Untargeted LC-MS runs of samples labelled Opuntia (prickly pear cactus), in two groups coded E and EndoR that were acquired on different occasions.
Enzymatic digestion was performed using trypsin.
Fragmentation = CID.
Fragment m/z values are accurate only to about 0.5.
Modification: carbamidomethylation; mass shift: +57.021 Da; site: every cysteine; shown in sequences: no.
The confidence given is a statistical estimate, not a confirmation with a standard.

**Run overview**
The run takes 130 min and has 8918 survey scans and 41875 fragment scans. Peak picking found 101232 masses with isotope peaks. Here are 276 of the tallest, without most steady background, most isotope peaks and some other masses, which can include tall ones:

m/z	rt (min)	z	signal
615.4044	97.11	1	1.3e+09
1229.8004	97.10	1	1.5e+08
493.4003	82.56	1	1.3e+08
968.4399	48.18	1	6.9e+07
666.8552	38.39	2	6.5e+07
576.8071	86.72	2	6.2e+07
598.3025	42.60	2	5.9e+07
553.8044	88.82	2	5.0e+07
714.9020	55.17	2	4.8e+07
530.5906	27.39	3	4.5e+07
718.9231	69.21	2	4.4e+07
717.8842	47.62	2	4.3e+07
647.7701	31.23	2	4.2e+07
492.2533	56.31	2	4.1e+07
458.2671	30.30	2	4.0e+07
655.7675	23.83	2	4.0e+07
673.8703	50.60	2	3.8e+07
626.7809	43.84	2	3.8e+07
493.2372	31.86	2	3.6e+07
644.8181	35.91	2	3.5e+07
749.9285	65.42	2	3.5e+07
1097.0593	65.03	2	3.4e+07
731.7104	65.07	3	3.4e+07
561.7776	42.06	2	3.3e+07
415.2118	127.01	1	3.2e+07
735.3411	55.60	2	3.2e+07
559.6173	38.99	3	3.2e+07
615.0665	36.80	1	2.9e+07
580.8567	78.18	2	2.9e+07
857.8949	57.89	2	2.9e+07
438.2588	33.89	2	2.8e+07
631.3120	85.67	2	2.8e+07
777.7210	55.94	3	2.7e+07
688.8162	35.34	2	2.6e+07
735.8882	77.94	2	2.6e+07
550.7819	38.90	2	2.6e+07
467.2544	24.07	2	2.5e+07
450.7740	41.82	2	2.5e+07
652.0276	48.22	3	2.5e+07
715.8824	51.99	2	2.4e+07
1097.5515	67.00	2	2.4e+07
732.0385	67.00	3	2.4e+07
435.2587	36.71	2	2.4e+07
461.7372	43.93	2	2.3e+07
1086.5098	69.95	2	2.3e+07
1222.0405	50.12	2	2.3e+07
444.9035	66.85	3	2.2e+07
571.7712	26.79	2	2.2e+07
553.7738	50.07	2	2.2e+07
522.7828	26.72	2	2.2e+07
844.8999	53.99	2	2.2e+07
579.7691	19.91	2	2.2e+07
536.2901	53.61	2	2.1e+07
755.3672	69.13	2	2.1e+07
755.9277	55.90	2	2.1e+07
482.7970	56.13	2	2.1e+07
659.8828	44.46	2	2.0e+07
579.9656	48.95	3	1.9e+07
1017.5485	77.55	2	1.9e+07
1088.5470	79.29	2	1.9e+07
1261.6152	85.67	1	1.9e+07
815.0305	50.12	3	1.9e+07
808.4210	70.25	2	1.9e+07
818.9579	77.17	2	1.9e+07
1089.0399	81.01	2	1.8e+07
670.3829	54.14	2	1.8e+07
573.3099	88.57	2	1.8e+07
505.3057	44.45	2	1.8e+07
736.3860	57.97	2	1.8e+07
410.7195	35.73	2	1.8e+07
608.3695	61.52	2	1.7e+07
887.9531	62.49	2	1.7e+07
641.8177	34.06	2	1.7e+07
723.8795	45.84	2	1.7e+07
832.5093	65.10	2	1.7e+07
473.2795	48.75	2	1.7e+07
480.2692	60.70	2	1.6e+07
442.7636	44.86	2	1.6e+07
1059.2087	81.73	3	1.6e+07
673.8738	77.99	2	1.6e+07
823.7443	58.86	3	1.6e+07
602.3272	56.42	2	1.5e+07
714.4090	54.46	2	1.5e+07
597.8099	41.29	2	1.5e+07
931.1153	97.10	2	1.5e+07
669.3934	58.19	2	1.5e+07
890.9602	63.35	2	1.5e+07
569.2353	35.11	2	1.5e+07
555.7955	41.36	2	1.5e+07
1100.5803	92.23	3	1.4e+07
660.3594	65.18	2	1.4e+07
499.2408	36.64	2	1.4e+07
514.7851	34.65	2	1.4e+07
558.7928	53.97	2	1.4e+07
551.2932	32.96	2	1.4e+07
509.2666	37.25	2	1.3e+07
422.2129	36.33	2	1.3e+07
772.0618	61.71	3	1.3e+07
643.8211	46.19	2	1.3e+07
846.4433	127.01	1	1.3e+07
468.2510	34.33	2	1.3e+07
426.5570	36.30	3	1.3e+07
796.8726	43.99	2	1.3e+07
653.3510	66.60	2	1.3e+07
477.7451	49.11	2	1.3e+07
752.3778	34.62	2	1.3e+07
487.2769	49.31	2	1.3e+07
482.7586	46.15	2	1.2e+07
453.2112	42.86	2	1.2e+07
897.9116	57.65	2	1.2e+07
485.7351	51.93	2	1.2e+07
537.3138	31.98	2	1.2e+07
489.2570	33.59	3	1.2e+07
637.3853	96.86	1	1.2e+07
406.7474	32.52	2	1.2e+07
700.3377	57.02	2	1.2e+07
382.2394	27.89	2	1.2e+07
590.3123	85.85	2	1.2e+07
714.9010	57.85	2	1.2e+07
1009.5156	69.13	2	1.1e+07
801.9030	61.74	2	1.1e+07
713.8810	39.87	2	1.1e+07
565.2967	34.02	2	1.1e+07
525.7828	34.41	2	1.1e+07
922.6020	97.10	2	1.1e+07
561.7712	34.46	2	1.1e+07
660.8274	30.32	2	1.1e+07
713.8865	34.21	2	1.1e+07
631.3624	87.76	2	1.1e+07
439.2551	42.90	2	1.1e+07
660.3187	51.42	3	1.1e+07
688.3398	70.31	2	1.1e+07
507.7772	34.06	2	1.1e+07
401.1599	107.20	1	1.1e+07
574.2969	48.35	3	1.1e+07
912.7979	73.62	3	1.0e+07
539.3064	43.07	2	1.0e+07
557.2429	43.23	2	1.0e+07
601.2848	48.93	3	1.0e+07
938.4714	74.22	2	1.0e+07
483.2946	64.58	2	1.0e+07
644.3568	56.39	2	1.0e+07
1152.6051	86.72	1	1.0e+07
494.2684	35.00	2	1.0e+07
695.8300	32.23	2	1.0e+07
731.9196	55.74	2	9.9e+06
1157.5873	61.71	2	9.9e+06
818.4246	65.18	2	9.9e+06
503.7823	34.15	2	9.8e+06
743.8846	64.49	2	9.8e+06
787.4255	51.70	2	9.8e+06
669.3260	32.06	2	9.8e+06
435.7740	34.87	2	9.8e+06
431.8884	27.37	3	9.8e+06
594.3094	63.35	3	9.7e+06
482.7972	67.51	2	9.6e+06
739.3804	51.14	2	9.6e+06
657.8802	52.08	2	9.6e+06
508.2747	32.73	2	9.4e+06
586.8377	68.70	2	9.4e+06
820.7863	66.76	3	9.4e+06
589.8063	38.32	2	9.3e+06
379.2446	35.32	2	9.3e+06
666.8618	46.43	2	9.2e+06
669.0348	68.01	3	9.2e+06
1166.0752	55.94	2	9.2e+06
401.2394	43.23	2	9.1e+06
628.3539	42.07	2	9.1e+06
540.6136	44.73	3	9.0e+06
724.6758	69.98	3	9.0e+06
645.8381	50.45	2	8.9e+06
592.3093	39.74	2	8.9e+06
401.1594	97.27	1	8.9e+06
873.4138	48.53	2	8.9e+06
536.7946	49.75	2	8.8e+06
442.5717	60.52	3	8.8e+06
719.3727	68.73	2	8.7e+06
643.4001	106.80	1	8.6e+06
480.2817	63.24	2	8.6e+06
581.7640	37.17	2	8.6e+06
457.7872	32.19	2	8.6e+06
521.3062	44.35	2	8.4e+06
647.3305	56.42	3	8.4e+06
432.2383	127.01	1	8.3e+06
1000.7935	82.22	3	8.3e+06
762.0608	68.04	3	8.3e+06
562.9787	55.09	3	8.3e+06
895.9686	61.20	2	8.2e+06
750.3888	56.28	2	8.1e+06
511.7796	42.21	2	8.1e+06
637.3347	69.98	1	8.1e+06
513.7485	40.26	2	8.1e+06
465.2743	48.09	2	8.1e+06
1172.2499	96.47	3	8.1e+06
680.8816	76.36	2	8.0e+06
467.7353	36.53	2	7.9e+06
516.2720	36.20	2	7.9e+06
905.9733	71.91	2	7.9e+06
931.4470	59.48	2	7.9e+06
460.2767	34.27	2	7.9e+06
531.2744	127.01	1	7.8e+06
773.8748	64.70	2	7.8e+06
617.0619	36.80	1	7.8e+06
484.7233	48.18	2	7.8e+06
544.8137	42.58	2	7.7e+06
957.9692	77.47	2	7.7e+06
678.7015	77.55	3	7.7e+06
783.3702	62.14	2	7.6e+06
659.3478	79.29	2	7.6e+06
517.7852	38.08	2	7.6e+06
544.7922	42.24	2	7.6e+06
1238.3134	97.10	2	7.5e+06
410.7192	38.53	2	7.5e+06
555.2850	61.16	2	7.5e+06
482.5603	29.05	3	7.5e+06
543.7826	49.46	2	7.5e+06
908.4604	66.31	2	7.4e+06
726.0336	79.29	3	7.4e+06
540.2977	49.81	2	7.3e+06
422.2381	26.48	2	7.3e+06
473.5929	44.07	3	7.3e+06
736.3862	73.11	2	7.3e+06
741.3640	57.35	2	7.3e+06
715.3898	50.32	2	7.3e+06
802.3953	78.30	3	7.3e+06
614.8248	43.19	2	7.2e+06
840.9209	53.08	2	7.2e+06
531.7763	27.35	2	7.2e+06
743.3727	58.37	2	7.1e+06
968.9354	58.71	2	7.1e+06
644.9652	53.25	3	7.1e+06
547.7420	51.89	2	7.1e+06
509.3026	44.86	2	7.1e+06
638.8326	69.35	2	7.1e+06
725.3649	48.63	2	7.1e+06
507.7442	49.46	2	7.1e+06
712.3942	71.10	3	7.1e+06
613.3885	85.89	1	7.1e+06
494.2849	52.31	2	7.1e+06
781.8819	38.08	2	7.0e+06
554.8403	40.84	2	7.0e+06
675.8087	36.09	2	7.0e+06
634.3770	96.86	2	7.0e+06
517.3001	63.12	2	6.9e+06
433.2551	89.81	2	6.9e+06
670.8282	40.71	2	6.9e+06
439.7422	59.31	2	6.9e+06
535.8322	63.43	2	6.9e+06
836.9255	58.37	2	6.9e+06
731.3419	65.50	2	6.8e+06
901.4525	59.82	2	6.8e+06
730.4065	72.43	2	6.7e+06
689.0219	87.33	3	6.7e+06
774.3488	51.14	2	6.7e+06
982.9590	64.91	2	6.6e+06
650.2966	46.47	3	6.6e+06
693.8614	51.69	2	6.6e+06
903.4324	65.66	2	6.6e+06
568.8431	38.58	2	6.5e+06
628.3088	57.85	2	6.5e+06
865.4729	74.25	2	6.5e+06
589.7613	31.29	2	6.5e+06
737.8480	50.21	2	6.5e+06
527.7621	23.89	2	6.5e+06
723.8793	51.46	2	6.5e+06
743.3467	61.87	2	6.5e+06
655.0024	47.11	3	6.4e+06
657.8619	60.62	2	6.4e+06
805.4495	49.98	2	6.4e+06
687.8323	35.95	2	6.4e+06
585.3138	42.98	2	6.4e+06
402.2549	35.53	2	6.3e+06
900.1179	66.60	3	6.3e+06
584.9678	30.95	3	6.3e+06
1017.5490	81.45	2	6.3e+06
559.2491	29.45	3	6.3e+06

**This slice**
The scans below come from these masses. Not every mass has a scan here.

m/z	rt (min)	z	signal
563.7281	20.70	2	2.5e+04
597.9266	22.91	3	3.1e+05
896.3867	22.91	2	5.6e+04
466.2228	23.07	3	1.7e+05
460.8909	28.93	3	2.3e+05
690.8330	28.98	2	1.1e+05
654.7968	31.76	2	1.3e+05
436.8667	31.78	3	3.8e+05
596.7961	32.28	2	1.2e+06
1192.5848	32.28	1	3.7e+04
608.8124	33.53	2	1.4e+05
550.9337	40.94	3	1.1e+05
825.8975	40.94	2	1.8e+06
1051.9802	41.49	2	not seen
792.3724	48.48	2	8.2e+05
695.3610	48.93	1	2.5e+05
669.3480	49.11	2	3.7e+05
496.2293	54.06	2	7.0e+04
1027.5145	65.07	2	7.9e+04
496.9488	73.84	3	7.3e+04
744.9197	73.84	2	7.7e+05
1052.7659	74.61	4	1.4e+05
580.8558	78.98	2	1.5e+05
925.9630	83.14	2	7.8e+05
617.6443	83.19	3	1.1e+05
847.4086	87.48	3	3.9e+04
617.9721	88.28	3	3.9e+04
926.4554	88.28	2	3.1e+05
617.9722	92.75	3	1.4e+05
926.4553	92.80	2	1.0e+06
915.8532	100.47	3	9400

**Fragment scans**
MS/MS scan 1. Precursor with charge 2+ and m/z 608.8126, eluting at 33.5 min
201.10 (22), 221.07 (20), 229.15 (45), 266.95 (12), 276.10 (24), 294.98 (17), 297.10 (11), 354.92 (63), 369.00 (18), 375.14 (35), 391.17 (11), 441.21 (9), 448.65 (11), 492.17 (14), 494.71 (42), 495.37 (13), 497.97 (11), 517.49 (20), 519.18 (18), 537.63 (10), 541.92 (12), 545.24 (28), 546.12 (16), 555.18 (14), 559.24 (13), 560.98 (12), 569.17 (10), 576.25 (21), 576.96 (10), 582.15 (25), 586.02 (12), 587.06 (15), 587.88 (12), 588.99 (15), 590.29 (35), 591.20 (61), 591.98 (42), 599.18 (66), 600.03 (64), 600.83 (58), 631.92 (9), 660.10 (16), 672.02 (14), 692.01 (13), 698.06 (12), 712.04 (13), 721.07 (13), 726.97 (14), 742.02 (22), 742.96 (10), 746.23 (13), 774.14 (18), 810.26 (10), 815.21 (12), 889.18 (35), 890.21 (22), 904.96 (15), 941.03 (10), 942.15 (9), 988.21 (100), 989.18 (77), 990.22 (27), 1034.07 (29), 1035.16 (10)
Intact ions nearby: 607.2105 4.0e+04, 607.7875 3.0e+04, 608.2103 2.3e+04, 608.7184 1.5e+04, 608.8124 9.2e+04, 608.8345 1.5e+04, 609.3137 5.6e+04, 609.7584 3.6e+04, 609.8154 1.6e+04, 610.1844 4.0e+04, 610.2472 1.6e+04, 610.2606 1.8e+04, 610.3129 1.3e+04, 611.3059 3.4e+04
Ions assigned:
276.10	y2 +TR
375.14	y3 +V
545.24	y5 +GL
660.10	y6 +D
774.14	y7 +N
889.18	y8 +D
988.21	y9 +V
494.71	y9++
559.24	y10++ +E
229.15	b2 +VE
672.02	b6
201.10	a2
890.21	y8 isotope
989.18	y9 isotope
Suggested sequence: VEVDNDGLVTR
Probability correct: 0.99

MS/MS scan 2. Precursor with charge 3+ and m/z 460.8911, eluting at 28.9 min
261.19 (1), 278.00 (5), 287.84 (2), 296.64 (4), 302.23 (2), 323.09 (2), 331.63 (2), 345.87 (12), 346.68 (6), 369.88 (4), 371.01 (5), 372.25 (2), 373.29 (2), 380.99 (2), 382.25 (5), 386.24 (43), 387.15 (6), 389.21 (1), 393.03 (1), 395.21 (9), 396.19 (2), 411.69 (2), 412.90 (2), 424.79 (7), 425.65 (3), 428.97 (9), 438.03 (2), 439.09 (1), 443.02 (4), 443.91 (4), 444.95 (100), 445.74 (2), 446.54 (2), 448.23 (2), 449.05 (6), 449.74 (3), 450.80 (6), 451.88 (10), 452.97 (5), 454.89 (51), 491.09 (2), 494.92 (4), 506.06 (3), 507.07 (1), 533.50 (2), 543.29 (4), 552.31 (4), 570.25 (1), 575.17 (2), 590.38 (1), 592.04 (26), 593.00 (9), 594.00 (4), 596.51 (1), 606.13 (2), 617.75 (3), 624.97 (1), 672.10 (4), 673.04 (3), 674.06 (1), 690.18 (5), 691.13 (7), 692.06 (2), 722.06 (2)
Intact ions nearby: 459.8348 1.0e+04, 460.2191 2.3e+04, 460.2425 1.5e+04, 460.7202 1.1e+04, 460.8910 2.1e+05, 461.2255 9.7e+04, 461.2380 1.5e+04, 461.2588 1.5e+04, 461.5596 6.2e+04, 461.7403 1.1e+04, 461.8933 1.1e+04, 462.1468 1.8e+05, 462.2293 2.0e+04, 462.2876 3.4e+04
Ions assigned:
278.00	y2 +MK
592.04	y5 +QAD
691.13	y6 +V
506.06	b4
690.18	b6 +PS
395.21	b7++ +V
428.97	y8-H2O++
386.24	b7-H2O++
345.87	b6++ or y6++
454.89	precursor-H2O+++
593.00	y5 isotope
692.06	y6 isotope
Suggested sequence: RFSDPSVQADMK
Probability correct: 0.95

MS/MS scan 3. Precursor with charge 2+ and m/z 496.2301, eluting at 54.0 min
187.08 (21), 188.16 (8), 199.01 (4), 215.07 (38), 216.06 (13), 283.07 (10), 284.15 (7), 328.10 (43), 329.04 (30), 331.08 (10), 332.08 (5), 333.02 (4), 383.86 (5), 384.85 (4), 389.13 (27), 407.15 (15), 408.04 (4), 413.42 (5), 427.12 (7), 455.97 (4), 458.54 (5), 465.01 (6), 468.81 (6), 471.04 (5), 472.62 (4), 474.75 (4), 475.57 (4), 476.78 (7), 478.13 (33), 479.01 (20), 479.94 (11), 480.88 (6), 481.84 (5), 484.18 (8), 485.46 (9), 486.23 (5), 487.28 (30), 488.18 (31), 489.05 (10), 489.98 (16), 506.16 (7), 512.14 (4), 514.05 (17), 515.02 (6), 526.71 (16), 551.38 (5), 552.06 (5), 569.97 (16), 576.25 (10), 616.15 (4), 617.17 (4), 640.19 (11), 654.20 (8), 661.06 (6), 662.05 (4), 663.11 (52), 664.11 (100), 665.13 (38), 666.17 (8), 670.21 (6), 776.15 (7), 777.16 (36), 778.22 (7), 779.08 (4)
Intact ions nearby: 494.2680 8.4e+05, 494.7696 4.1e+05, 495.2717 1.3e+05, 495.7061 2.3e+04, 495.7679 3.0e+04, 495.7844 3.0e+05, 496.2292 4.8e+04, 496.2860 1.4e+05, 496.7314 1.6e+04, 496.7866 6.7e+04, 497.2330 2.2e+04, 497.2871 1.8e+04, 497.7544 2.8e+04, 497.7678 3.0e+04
Ions assigned: none made
Suggested sequence: unassigned

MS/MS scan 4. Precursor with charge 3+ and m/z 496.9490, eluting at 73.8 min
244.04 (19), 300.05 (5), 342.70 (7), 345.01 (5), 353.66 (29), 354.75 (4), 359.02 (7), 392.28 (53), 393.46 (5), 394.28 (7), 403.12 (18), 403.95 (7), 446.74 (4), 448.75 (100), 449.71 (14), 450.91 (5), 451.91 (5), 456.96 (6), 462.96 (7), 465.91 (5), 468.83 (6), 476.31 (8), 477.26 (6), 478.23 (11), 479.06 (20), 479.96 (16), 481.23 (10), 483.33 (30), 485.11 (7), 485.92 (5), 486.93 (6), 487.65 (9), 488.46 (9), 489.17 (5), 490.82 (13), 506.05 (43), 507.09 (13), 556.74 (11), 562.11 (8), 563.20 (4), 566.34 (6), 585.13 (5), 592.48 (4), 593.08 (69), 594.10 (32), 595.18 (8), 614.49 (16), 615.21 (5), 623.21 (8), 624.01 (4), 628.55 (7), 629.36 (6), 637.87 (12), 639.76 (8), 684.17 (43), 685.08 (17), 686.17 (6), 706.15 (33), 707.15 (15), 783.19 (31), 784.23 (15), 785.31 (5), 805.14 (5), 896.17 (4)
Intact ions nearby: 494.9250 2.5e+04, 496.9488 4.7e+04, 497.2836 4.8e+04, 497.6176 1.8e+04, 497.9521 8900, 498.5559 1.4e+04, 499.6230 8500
Ions assigned:
244.04	y2 +PK
359.02	y3 +D
506.05	y4 +F
593.08	y5 +S
706.15	y6 +L
353.66	y6++
403.12	y7++ +V
481.23	y9++ +GV
637.87	y12++ +EIA
585.13	b6
684.17	b7 +V
783.19	b8 +V
392.28	b8++
448.75	b9++ +L
623.21	b12++ +SFD
483.33	b10-H2O++
556.74	b11-H2O++
490.82	precursor-H2O+++
507.09	y4 isotope
594.10	y5 isotope
685.08	b7 isotope
707.15	y6 isotope
784.23	b8 isotope
Suggested sequence: ITEIAGVVLSFDPK
Probability correct: 0.99

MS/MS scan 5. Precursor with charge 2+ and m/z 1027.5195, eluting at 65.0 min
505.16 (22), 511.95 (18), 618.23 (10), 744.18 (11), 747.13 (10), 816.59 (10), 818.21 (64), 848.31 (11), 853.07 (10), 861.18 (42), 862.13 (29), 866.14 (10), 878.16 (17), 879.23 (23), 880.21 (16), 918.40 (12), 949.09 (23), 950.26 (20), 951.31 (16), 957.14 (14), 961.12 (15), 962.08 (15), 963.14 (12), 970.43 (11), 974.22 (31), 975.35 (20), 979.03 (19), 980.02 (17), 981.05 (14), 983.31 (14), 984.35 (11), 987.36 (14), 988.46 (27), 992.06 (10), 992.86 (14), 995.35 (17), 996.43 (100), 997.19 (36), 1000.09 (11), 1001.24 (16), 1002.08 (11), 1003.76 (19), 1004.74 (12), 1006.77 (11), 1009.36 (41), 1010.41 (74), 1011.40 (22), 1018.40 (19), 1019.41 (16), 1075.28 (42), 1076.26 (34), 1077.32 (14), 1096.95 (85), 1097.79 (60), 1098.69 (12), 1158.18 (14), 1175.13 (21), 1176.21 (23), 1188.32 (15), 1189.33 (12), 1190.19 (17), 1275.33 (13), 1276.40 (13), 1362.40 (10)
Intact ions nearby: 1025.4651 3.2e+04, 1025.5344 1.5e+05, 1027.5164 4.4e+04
Ions assigned:
505.16	y5
618.23	y6 +L
747.13	y7 +E
861.18	y8 +N
974.22	y9 +L
1075.28	y10 +T
1188.32	y11 +L
1275.33	y12 +S
918.40	y17++
866.14	b8
979.03	b9 +L
961.12	b9-H2O
1176.21	b11-NH3
1018.40	precursor-H2O++
862.13	y8 isotope
975.35	y9 isotope
1076.26	y10 isotope
1189.33	y11 isotope
1276.40	y12 isotope
Suggested sequence: AFSTEENSLTLNELGLTSK
Probability correct: 0.99

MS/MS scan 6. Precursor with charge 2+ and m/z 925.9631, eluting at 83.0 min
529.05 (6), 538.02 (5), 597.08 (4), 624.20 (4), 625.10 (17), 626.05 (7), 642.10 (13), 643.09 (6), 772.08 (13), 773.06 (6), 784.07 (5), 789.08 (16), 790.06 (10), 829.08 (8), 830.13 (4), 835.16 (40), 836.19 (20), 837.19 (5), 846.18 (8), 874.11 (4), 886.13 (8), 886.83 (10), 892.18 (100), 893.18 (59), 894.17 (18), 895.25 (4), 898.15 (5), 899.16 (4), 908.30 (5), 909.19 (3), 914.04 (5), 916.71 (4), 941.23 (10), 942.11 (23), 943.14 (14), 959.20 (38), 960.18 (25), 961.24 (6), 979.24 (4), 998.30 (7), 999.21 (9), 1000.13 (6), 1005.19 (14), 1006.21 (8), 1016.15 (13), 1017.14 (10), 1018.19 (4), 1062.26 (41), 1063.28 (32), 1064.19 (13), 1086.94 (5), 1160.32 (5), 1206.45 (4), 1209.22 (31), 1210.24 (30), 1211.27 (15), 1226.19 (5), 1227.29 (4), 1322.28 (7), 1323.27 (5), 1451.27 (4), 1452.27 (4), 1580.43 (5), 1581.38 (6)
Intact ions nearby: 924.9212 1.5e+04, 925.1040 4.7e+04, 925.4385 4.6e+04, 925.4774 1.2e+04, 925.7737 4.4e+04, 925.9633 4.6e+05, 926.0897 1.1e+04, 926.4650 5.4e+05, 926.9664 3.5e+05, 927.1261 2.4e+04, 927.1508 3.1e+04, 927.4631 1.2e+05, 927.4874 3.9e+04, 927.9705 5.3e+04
Ions assigned:
538.02	y4
835.16	y7 +PLS
892.18	y8 +G
1005.19	y9 +L
1062.26	y10 +G
1209.22	y11 +F
1580.43	y14 +EEI
529.05	b5
642.10	b6 +I
789.08	b7 +F
846.18	b8 +G
959.20	b9 +L
1016.15	b10 +G
874.11	y8-H2O
772.08	b7-NH3
829.08	b8-NH3
941.23	b9-H2O
942.11	b9-NH3
998.30	b10-H2O
999.21	b10-NH3
625.10	y5 or b6-NH3
916.71	precursor-H2O++
643.09	b6 isotope
773.06	b7-NH3 isotope
790.06	b7 isotope
830.13	b8-NH3 isotope
836.19	y7 isotope
893.18	y8 isotope
943.14	b9-NH3 isotope
960.18	b9 isotope
1000.13	b10-NH3 isotope
1006.21	y9 isotope
1017.14	b10 isotope
1063.28	y10 isotope
Suggested sequence: NGVEEIFGLGPLSDFEK
Probability correct: 0.99

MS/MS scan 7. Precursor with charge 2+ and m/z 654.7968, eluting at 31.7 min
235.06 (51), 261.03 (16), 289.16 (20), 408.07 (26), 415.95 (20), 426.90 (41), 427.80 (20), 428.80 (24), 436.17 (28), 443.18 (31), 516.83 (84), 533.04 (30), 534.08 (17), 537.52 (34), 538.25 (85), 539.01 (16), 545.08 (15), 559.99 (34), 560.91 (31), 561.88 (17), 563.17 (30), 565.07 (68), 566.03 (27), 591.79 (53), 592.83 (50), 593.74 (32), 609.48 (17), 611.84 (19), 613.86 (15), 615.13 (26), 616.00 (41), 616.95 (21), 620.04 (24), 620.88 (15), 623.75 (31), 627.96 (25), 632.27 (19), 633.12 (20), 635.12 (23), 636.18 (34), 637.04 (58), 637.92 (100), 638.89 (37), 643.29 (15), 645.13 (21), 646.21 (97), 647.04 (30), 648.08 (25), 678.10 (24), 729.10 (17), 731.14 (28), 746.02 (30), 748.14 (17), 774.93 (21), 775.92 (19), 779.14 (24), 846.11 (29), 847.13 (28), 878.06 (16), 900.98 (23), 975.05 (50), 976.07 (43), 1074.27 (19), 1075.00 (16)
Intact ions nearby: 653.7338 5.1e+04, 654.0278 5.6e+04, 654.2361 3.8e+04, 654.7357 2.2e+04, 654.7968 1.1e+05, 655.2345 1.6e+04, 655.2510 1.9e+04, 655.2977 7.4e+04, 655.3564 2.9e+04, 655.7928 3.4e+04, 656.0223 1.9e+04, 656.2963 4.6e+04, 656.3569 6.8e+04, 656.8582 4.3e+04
Ions assigned:
261.03	y2 +NK
408.07	y3 +F
545.08	y4 +H
616.00	y5 +A
731.14	y6 +D
846.11	y7 +D
975.05	y8 +E
1074.27	y9 +V
537.52	y9++
235.06	b2 +SF
900.98	b8
559.99	b5-H2O
746.02	b7-H2O
616.95	y5 isotope
Suggested sequence: SFVEDDAHFNK
Probability correct: 0.99

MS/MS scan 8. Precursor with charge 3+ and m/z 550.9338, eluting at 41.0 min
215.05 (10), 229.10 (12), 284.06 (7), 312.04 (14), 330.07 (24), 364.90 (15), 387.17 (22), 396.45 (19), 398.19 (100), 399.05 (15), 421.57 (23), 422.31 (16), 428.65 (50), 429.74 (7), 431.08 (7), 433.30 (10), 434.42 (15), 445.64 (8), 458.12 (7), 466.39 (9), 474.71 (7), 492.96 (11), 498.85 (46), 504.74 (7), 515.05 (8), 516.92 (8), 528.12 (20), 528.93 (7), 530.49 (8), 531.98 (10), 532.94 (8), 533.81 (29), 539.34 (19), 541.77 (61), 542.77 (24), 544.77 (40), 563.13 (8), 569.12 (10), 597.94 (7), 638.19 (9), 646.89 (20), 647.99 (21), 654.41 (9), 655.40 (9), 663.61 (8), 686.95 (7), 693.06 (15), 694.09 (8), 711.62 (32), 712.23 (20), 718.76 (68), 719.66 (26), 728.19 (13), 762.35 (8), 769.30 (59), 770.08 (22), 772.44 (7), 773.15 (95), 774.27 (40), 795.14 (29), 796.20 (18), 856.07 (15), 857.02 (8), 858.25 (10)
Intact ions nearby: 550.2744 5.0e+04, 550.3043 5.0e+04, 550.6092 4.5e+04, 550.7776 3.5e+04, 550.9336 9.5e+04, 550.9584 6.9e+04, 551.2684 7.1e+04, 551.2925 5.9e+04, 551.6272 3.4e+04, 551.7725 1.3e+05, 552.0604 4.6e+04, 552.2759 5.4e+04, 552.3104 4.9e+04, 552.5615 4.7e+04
Ions assigned:
569.12	y5
398.19	y7++ +PE
597.94	y11++
711.62	y13++ +EV
229.10	b2 +DI
528.12	b5 +EVA
428.65	b8++ +EQA
541.77	b10++ +PE
330.07	a3
528.93	b5 isotope
Suggested sequence: DIEVAEQAPEYSATK
Probability correct: 0.95

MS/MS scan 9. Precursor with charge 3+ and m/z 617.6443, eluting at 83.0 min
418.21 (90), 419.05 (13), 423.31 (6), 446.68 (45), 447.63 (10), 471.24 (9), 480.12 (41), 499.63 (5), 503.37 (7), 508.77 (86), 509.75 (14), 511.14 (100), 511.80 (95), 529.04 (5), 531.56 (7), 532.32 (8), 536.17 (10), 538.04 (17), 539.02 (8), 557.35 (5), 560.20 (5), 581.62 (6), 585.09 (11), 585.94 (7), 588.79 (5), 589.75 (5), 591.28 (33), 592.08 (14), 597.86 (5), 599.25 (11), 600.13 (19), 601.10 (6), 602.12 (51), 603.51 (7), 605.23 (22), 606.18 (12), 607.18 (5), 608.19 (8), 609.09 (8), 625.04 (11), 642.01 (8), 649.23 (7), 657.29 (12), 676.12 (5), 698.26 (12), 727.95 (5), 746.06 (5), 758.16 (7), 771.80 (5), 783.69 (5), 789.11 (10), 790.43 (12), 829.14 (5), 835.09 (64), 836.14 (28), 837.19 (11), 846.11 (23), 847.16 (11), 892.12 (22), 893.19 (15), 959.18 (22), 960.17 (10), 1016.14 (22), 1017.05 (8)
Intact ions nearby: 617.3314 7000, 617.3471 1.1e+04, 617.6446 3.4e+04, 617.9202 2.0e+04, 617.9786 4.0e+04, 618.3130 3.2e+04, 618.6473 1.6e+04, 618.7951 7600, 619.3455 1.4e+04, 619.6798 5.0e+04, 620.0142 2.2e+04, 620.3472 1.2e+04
The same neutral mass as scan 6, at another charge and at about the same time. Recurring here: scan 6's b6, b7, b8, b9, b10, y4, y7 and y8.
Ions assigned:
538.04	y4
625.04	y5 +S
835.09	y7 +PL
418.21	y7++
892.12	y8 +G
446.68	y8++
531.56	y10++ +GL
605.23	y11++ +F
529.04	b5
642.01	b6 +I
789.11	b7 +F
846.11	b8 +G
959.18	b9 +L
480.12	b9++
1016.14	b10 +G
508.77	b10++
657.29	b13++ +PLS
539.02	y4 isotope
836.14	y7 isotope
847.16	b8 isotope
893.19	y8 isotope
960.17	b9 isotope
1017.05	b10 isotope
Suggested sequence: NGVEEIFGLGPLSDFEK
Probability correct: 0.99

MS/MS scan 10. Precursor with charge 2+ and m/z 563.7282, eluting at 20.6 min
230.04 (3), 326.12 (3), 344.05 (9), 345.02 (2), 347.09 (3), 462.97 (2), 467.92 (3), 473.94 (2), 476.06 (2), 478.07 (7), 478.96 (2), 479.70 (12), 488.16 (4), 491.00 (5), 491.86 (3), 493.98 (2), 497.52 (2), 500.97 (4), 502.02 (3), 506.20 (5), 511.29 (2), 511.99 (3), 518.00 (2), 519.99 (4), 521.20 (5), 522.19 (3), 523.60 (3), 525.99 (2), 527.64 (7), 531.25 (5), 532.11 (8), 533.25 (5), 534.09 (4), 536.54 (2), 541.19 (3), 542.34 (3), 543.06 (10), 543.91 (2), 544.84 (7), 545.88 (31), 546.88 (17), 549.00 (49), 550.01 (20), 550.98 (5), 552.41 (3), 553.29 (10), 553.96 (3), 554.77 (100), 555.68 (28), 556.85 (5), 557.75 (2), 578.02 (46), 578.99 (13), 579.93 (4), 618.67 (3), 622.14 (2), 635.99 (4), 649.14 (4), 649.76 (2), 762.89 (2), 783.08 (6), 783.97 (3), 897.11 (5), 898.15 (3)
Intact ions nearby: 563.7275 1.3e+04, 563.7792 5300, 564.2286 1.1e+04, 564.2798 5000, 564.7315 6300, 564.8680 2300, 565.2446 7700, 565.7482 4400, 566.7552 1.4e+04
Ions assigned:
230.04	y2 +PN
344.05	y3 +N
491.00	y4 +M[Oxidation]
578.02	y5 +S
649.14	y6 +A
478.07	b4
549.00	b5 +A
635.99	b6 +S
783.08	b7 +M[Oxidation]
897.11	b8 +N
473.94	y4-NH3
532.11	b5-NH3
554.77	precursor-H2O++
478.96	b4 isotope
550.01	b5 isotope
578.99	y5 isotope
783.97	b7 isotope
898.15	b8 isotope
Suggested sequence: ANEYASM[Oxidation]NPN
Probability correct: 0.95

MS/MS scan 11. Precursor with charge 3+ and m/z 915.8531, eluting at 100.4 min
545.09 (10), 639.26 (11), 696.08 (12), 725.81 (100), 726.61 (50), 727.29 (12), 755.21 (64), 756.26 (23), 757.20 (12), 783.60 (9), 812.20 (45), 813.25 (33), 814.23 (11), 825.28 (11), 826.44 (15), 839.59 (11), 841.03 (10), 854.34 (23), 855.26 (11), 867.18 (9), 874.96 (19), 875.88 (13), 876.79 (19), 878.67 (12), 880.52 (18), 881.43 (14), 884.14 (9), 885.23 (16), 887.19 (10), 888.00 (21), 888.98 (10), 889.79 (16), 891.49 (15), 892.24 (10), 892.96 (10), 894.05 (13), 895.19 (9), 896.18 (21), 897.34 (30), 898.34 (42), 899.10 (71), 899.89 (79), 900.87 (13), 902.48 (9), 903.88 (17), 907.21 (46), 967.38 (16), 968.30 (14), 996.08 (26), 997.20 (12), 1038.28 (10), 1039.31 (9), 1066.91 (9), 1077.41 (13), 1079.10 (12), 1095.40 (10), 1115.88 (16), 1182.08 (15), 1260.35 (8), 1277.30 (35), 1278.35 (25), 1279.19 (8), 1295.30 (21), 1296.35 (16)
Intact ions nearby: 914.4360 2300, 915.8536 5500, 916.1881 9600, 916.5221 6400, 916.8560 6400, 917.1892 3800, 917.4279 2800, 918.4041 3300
Ions assigned:
545.09	y4
755.21	y6 +PL
812.20	y7 +G
725.81	y13++
854.34	y16++ +GSL
1038.28	b11
1095.40	b12 +G
967.38	b20++
1077.41	b12-H2O
907.21	y8-H2O or b10-H2O
996.08	b21++ or y9
756.26	y6 isotope
Suggested sequence: SIPALASGEVLGSLPPIFAIGPLCPLR
Probability correct: 0.90

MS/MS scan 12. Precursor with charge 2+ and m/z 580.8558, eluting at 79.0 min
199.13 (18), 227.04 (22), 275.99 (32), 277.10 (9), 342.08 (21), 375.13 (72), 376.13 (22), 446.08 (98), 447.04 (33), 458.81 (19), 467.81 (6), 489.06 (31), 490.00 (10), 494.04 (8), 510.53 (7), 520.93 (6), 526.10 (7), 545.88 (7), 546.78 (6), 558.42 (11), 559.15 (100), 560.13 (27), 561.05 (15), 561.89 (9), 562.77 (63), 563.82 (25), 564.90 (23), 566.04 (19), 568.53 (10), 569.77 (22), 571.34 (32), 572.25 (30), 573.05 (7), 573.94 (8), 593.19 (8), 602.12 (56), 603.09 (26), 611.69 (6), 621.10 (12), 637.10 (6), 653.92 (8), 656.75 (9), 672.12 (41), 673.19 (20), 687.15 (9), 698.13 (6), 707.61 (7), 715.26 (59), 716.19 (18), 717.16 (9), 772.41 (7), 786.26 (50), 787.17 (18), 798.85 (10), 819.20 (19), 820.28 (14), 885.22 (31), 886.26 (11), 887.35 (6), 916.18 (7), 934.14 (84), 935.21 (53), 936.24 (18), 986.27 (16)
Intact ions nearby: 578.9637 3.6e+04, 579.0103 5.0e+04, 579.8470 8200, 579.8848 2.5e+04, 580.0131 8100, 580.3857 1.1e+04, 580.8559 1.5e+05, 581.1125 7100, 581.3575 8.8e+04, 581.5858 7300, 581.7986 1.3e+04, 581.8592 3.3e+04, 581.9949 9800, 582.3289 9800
Ions assigned:
275.99	y2 +TR
375.13	y3 +V
446.08	y4 +A
559.15	y5 +I
672.12	y6 +L
819.20	y7 +F
467.81	y8++ +D
227.04	b2 +IL
342.08	b3 +D
489.06	b4 +F
602.12	b5 +L
715.26	b6 +I
786.26	b7 +A
885.22	b8 +V
986.27	b9 +T
199.13	a2
376.13	y3 isotope
447.04	y4 isotope
490.00	b4 isotope
560.13	y5 isotope
603.09	b5 isotope
673.19	y6 isotope
716.19	b6 isotope
787.17	b7 isotope
886.26	b8 isotope
Suggested sequence: ILDFLIAVTR
Probability correct: 0.99

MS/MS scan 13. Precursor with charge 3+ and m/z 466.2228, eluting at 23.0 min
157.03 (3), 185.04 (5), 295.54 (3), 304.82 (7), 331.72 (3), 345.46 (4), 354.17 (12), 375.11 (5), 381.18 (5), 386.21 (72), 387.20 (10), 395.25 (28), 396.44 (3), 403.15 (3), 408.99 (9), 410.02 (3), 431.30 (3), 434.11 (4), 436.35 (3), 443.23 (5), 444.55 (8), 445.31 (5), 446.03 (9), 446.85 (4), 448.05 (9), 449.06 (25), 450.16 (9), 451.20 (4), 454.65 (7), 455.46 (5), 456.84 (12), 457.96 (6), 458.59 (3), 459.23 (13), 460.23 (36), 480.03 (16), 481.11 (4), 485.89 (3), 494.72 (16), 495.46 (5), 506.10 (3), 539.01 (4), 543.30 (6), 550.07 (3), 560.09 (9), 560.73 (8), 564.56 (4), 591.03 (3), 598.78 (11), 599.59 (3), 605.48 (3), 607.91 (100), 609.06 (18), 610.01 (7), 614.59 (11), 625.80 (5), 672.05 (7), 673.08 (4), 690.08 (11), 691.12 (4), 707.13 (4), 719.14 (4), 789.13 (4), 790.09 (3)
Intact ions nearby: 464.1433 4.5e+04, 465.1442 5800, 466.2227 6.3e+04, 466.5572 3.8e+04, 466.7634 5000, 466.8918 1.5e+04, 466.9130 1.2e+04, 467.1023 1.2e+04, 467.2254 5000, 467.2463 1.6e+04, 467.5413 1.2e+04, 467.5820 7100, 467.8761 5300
Compared with scan 2, the neutral mass is about 16.00 Da heavier. Recurring here: that scan's b4, b6 and b7++. Moved by the same mass: that scan's y5 to 607.91, y6 to 707.13.
Ions assigned:
408.99	y3 +DM[Oxidation]K
480.03	y4 +A
607.91	y5 +Q
707.13	y6 +V
354.17	y6++
446.03	y8++ +PS
506.10	b4
690.08	b6 +PS
789.13	b7 +V
395.25	b7++
459.23	b8++ +Q
386.21	b7-H2O++
494.72	b9++ or y9-H2O++
460.23	precursor-H2O+++
410.02	y3 isotope
481.11	y4 isotope
609.06	y5 isotope
691.12	b6 isotope
Suggested sequence: RFSDPSVQADM[Oxidation]K
Probability correct: 0.75
Also possible: RFSDPSVQSDMK [0.20]

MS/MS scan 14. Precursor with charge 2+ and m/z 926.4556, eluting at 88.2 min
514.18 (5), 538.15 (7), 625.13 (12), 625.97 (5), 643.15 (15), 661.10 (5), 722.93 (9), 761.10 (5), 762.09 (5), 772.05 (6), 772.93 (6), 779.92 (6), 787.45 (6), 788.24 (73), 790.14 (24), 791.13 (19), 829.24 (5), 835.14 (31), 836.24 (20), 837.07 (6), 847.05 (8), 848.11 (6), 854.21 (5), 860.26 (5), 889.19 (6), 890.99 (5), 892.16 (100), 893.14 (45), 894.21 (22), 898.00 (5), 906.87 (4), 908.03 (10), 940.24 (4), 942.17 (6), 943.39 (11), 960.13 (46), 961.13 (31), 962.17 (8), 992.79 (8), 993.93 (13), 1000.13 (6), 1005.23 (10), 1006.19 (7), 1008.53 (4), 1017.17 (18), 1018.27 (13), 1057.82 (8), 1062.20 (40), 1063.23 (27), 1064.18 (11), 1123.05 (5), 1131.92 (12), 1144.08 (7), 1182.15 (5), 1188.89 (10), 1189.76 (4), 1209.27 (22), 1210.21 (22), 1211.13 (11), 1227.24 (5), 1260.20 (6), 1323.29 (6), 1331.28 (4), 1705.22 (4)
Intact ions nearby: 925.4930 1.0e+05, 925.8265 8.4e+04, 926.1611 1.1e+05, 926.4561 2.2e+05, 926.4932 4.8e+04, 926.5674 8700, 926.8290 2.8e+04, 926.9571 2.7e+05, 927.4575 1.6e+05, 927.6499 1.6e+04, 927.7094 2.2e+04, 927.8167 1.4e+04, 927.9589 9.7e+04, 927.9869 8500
Against scan 6, this peptide measures about 0.98 Da heavier. Shared peaks include that scan's y4, y7, y8, y9, y10 and y11.
Ions assigned:
538.15	y4
835.14	y7 +PLS
892.16	y8 +G
1005.23	y9 +L
1062.20	y10 +G
1209.27	y11 +F
643.15	b6
790.14	b7 +F
847.05	b8 +G
960.13	b9 +L
1017.17	b10 +G
1227.24	b12 +PL
772.05	b7-H2O
772.93	b7-NH3
829.24	b8-H2O
942.17	b9-H2O
1000.13	b10-NH3
762.09	a7
625.13	y5 or b6-H2O
836.24	y7 isotope
848.11	b8 isotope
893.14	y8 isotope
961.13	b9 isotope
1006.19	y9 isotope
1018.27	b10 isotope
1063.23	y10 isotope
Suggested sequence: N[Deamidated]GVEEIFGLGPLSDFEK
Probability correct: 0.90

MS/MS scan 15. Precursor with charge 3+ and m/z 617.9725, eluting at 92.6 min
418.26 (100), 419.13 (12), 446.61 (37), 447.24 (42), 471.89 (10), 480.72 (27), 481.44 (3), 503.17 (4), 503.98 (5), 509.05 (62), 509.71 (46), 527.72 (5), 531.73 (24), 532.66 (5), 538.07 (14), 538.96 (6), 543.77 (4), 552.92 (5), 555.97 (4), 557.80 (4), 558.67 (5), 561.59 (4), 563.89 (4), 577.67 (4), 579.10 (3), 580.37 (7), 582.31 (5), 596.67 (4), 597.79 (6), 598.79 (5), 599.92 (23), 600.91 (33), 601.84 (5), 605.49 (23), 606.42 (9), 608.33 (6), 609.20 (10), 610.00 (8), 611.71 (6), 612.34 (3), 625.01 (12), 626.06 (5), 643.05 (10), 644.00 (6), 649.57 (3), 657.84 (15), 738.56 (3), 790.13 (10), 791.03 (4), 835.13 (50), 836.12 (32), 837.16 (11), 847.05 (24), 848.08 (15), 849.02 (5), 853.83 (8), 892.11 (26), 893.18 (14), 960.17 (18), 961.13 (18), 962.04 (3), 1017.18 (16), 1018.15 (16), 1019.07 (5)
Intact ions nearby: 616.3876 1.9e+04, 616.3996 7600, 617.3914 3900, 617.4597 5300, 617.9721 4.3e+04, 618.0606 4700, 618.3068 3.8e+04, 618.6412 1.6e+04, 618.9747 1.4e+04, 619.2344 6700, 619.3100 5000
Same neutral mass as scan 14, in a different charge state, but 4 min later. The peaks in common include that scan's b6, b7, b8, b9, b10, y4, y7 and y8.
Ions assigned:
538.07	y4
625.01	y5 +S
835.13	y7 +PL
418.26	y7++
892.11	y8 +G
446.61	y8++
503.17	y9++ +L
531.73	y10++ +G
643.05	b6
790.13	b7 +F
847.05	b8 +G
960.17	b9 +L
480.72	b9++
1017.18	b10 +G
509.05	b10++
657.84	b13++ +PLS
538.96	y4 isotope
791.03	b7 isotope
836.12	y7 isotope
848.08	b8 isotope
893.18	y8 isotope
Suggested sequence: N[Deamidated]GVEEIFGLGPLSDFEK
Probability correct: 0.90

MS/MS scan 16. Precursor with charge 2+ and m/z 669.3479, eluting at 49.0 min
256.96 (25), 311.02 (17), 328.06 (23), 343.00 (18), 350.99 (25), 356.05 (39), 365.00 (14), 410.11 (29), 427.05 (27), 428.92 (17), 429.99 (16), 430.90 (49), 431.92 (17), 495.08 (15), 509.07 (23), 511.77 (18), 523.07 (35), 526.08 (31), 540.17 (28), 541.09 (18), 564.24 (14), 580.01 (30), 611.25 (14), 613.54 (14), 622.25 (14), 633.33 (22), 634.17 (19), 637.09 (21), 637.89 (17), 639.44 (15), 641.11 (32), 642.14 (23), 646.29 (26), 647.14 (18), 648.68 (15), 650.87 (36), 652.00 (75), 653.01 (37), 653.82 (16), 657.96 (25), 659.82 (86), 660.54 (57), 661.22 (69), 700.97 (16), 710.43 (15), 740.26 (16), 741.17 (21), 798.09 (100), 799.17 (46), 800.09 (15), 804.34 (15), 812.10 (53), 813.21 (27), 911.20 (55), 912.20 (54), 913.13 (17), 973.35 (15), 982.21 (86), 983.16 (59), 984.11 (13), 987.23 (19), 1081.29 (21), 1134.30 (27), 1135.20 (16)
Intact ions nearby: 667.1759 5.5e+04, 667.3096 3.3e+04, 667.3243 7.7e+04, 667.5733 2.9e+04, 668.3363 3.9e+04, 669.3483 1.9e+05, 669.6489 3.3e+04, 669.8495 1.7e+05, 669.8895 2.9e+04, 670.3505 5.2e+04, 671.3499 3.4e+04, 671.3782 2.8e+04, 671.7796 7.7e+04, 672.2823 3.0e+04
Ions assigned:
365.00	y3 +MSK
641.11	y5 +YL
812.10	y7 +GN
911.20	y8 +V
982.21	y9 +A
1081.29	y10 +V
256.96	b3 +ANA
356.05	b4 +V
427.05	b5 +A
526.08	b6 +V
973.35	b10
410.11	b5-NH3
509.07	b6-NH3
328.06	a4
660.54	precursor-H2O++
813.21	y7 isotope
983.16	y9 isotope
Suggested sequence: ANAVAVGNYLMSK
Probability correct: 0.99

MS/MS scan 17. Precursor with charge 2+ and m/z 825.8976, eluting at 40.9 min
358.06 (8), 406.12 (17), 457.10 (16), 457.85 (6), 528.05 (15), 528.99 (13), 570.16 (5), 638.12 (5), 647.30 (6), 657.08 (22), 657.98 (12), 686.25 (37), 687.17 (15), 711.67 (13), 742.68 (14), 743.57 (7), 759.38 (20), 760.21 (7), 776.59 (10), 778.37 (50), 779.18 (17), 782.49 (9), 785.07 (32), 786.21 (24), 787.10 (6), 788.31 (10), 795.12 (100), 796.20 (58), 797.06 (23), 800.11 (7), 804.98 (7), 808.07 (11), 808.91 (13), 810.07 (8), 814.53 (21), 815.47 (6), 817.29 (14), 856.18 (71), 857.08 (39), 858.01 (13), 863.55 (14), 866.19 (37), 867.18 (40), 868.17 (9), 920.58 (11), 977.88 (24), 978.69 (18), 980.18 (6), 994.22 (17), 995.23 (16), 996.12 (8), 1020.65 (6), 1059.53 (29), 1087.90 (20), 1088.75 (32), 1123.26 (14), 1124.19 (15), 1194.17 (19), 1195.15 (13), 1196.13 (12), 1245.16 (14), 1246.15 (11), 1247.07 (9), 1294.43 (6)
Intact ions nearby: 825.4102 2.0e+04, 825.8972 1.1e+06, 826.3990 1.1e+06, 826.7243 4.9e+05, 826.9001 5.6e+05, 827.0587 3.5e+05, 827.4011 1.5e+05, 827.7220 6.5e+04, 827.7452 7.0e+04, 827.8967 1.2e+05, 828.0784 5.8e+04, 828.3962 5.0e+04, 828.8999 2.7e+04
Ions assigned:
406.12	y4
795.12	y7 +PEY
866.19	y8 +A
994.22	y9 +Q
1123.26	y10 +E
1194.17	y11 +A
647.30	y12++ +V
711.67	y13++ +E
358.06	b3 +DIE
457.10	b4 +V
528.05	b5 +A
657.08	b6 +E
785.07	b7 +Q
856.18	b8 +A
1245.16	b11 +PEY
638.12	y12-H2O++
657.98	b6 isotope
796.20	y7 isotope
857.08	b8 isotope
1195.15	y11 isotope
1246.15	b11 isotope
Suggested sequence: DIEVAEQAPEYSATK
Probability correct: 0.99

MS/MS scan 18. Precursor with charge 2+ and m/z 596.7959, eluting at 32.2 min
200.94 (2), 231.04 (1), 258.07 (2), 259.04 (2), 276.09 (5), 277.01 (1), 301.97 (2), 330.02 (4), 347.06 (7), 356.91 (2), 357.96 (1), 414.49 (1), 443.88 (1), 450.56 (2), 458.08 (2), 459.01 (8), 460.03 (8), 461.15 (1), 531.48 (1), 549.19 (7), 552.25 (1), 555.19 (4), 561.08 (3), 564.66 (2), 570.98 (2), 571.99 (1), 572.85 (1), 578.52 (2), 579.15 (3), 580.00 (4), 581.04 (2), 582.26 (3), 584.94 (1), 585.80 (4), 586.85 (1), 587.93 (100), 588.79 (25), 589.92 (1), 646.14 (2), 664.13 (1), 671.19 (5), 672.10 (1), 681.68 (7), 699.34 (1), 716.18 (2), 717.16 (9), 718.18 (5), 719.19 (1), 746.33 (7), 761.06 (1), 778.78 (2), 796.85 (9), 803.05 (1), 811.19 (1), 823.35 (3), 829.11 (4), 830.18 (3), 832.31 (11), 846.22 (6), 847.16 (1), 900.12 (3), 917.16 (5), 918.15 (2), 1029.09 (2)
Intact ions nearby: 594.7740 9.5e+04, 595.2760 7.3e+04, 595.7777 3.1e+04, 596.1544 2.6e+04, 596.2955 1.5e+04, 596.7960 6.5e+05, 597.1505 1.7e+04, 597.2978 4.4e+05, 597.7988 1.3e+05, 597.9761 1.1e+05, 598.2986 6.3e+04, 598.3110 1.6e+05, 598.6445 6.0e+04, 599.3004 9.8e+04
Ions assigned:
460.03	y4
717.16	y6 +EQ
716.18	b6-NH3
461.15	y4 isotope
718.18	y6 isotope
Suggested sequence: QFAEEQLAEK
Probability correct: 0.99

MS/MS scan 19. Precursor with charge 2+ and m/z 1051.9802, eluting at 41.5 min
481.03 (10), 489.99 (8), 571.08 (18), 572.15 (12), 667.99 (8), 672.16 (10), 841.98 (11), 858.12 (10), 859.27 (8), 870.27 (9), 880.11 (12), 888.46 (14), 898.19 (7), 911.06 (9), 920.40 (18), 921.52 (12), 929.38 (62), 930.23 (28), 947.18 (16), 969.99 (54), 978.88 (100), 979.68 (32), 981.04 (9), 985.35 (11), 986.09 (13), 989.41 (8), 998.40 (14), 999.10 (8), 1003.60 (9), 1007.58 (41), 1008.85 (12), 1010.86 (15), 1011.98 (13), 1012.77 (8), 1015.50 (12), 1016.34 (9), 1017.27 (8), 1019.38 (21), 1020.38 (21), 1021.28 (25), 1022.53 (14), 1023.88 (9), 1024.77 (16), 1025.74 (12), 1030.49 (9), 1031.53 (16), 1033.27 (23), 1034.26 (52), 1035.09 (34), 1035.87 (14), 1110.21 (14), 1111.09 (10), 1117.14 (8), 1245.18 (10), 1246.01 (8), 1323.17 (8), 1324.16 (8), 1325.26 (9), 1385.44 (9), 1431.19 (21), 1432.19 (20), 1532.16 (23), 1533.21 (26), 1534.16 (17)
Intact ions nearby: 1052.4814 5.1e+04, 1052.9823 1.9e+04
Ions assigned:
571.08	y6
672.16	y7 +T
858.12	y9 +GE
667.99	b6
898.19	b8 +ET
1245.18	b11 +M[Oxidation]AE
1431.19	b13 +GE
929.38	b17++
978.88	b18++ +V
1007.58	b19++ +G
880.11	b8-H2O
1246.01	b11 isotope
1432.19	b13 isotope
Suggested sequence: LDRPADETM[Oxidation]AEGETPEVVGA
Probability correct: 0.90

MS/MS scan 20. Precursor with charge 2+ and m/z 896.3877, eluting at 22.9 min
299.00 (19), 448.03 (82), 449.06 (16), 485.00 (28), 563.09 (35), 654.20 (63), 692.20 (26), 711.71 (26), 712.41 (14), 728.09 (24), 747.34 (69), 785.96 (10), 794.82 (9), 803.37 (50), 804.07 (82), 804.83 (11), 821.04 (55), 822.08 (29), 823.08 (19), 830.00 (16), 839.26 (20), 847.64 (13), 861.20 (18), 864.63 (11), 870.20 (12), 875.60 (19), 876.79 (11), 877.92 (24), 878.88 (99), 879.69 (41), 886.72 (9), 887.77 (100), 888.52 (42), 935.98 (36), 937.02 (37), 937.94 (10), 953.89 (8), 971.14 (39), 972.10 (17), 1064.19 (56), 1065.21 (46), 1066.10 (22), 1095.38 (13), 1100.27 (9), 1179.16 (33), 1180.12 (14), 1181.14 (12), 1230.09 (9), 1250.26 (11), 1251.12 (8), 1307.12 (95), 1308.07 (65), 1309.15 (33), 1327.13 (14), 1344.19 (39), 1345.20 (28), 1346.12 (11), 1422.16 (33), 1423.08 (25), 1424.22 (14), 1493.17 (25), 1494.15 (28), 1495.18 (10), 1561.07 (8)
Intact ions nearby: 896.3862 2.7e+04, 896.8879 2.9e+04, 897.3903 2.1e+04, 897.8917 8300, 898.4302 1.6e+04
Ions assigned:
448.03	y4
563.09	y5 +D
692.20	y6 +E
821.04	y7 +E
935.98	y8 +D
1064.19	y9 +K
1179.16	y10 +D
1250.26	y11 +A
1307.12	y12 +G
654.20	y12++
1422.16	y13 +D
711.71	y13++
1493.17	y14 +A
747.34	y14++
803.37	y15++ +L
299.00	b3 +NAL
485.00	b5 +AD
728.09	b8 +GAD
971.14	b10 +KD
1100.27	b11 +E
1344.19	b13 +ED
1327.13	b13-NH3
839.26	y16++ or b9-NH3
449.06	y4 isotope
822.08	y7 isotope
972.10	b10 isotope
1065.21	y9 isotope
1180.12	y10 isotope
1251.12	y11 isotope
1308.07	y12 isotope
1345.20	b13 isotope
1423.08	y13 isotope
1494.15	y14 isotope
Suggested sequence: NALADGADKDEEDSEGR
Probability correct: 0.99

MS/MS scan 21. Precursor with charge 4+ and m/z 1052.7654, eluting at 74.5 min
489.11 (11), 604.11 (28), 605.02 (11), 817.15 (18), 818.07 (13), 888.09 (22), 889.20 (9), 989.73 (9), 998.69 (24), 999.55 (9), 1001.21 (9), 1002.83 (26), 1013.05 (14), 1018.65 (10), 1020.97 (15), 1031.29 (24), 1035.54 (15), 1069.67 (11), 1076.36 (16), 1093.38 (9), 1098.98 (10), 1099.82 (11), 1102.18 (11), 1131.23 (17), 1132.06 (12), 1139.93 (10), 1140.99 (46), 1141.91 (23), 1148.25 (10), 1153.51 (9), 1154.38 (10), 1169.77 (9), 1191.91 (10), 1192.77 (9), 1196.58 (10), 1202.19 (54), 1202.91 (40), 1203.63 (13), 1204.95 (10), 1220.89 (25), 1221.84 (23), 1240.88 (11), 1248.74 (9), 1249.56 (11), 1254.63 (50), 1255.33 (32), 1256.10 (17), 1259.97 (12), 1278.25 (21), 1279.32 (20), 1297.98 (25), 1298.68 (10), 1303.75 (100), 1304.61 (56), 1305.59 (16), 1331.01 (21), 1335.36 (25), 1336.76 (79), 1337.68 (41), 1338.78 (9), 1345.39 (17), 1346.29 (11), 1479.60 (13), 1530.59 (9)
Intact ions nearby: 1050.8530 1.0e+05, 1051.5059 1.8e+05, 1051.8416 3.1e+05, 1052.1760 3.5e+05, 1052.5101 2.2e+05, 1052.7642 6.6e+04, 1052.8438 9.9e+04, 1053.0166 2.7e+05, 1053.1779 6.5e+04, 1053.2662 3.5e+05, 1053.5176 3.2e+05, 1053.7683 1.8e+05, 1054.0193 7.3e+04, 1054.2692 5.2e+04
Ions assigned:
489.11	y5
604.11	y6 +D
817.15	y8 +NV
888.09	y9 +A
1001.21	y10 +I
1148.25	y11 +F
1335.36	y24++
1191.91	y33+++
1220.89	y34+++ +S
1254.63	y35+++ +T
1303.75	y36+++ +F
1336.76	y37+++ +V
1154.38	b11
1530.59	b28++
1202.19	b33+++
1345.39	b38+++
1131.23	b31+++ or y11-NH3
605.02	y6 isotope
889.20	y9 isotope
Suggested sequence: SIVFTSDYAAVSAEPISNPHHYQPYGDIFIANVDGSGIR
Probability correct: 0.98

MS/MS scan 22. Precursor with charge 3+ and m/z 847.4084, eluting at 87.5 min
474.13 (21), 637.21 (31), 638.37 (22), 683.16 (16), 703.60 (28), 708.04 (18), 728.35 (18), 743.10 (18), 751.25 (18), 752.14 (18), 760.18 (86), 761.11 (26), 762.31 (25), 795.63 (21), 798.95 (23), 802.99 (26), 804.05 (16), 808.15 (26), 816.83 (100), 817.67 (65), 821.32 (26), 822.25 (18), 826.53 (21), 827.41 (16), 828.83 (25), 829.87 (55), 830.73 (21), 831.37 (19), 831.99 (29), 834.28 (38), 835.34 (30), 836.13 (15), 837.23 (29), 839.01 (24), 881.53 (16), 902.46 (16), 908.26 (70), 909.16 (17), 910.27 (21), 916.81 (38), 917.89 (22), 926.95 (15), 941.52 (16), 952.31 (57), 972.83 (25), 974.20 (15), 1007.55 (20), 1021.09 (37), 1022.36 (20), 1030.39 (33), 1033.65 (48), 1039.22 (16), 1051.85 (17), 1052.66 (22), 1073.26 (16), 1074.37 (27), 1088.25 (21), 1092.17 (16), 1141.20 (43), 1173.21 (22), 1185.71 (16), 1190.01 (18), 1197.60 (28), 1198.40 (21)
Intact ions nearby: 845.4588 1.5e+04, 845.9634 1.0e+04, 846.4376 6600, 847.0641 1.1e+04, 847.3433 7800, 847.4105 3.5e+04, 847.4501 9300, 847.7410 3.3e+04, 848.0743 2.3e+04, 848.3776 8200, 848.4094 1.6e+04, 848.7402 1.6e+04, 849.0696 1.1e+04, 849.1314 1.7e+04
Ions assigned:
474.13	y4
637.21	y5 +Y
708.04	y6 +A
837.23	y7 +E
908.26	y8 +A
1021.09	y9 +I
683.16	b6
703.60	b12++
760.18	b13++ +L
816.83	b14++ +I
916.81	b16++ +AE
952.31	b17++ +A
1033.65	b18++ +Y
1141.20	b20++ +DV
909.16	y8 isotope
Suggested sequence: M[Oxidation]IHN[Deamidated]GIEYGDMQLIAEAYDVLK
Probability correct: 0.45
Also possible: MIHN[Deamidated]GIEYGDM[Oxidation]QLIAEAYDVLK [0.35]

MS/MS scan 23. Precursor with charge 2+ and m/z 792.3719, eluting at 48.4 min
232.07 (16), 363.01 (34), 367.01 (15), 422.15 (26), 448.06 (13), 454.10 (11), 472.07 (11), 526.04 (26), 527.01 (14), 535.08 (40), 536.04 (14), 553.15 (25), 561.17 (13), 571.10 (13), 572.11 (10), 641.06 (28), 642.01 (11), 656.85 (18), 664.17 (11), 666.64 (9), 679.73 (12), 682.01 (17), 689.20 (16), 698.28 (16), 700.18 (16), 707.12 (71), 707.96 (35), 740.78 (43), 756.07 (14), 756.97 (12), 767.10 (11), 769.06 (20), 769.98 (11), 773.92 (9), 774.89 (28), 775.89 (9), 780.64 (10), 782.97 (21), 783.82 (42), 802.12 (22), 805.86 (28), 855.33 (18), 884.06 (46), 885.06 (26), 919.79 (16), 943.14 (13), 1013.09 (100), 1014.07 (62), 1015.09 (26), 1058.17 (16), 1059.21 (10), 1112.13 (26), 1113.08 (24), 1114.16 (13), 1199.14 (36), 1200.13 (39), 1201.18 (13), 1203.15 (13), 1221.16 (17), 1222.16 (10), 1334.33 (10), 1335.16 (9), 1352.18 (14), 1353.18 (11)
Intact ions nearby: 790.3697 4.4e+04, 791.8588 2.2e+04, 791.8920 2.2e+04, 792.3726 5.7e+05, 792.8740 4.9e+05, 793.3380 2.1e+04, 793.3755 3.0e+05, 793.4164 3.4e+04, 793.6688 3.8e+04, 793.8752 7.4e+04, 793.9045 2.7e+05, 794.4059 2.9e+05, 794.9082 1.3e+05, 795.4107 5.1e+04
Ions assigned:
232.07	y2 +GR
363.01	y3 +M
526.04	y4 +Y
641.06	y5 +D
769.06	y6 +Q
884.06	y7 +D
1013.09	y8 +E
1112.13	y9 +V
1199.14	y10 +S
656.85	y11++ +L
707.12	y12++ +T
472.07	b5
571.10	b6 +V
700.18	b7 +E
943.14	b9 +DQ
1058.17	b10 +D
1221.16	b11 +Y
1352.18	b12 +M
367.01	b4-H2O
454.10	b5-H2O
553.15	b6-H2O
682.01	b7-H2O
1334.33	b12-H2O
782.97	precursor-H2O++
642.01	y5 isotope
769.98	y6 isotope
885.06	y7 isotope
1014.07	y8 isotope
1059.21	b10 isotope
1222.16	b11 isotope
1335.16	b12-H2O isotope
1353.18	b12 isotope
Suggested sequence: AVTLSVEDQDYMGR
Probability correct: 0.99

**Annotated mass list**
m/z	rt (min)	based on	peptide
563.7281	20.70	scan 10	ANEYASM[Oxidation]NPN
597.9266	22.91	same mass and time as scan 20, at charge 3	NALADGADKDEEDSEGR
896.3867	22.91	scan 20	NALADGADKDEEDSEGR
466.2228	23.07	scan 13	RFSDPSVQADM[Oxidation]K (uncertain)
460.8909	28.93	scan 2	RFSDPSVQADMK
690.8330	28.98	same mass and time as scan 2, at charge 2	RFSDPSVQADMK
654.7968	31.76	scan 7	SFVEDDAHFNK
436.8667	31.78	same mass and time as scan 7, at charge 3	SFVEDDAHFNK
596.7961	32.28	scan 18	QFAEEQLAEK
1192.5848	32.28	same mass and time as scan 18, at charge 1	QFAEEQLAEK
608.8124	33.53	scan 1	VEVDNDGLVTR
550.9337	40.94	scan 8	DIEVAEQAPEYSATK
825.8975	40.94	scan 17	DIEVAEQAPEYSATK
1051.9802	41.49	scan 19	LDRPADETM[Oxidation]AEGETPEVVGA
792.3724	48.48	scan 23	AVTLSVEDQDYMGR
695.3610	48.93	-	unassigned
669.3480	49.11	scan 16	ANAVAVGNYLMSK
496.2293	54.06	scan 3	unassigned
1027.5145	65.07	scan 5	AFSTEENSLTLNELGLTSK
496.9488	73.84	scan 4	ITEIAGVVLSFDPK
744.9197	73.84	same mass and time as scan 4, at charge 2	ITEIAGVVLSFDPK
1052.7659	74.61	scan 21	SIVFTSDYAAVSAEPISNPHHYQPYGDIFIANVDGSGIR
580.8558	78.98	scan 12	ILDFLIAVTR
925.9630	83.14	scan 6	NGVEEIFGLGPLSDFEK
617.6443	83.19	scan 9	NGVEEIFGLGPLSDFEK
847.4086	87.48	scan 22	M[Oxidation]IHN[Deamidated]GIEYGDMQLIAEAYDVLK (only a guess)
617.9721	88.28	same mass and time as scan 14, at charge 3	N[Deamidated]GVEEIFGLGPLSDFEK
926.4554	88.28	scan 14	N[Deamidated]GVEEIFGLGPLSDFEK
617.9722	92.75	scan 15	N[Deamidated]GVEEIFGLGPLSDFEK
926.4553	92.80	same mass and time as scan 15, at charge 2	N[Deamidated]GVEEIFGLGPLSDFEK
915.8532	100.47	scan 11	SIPALASGEVLGSLPPIFAIGPLCPLR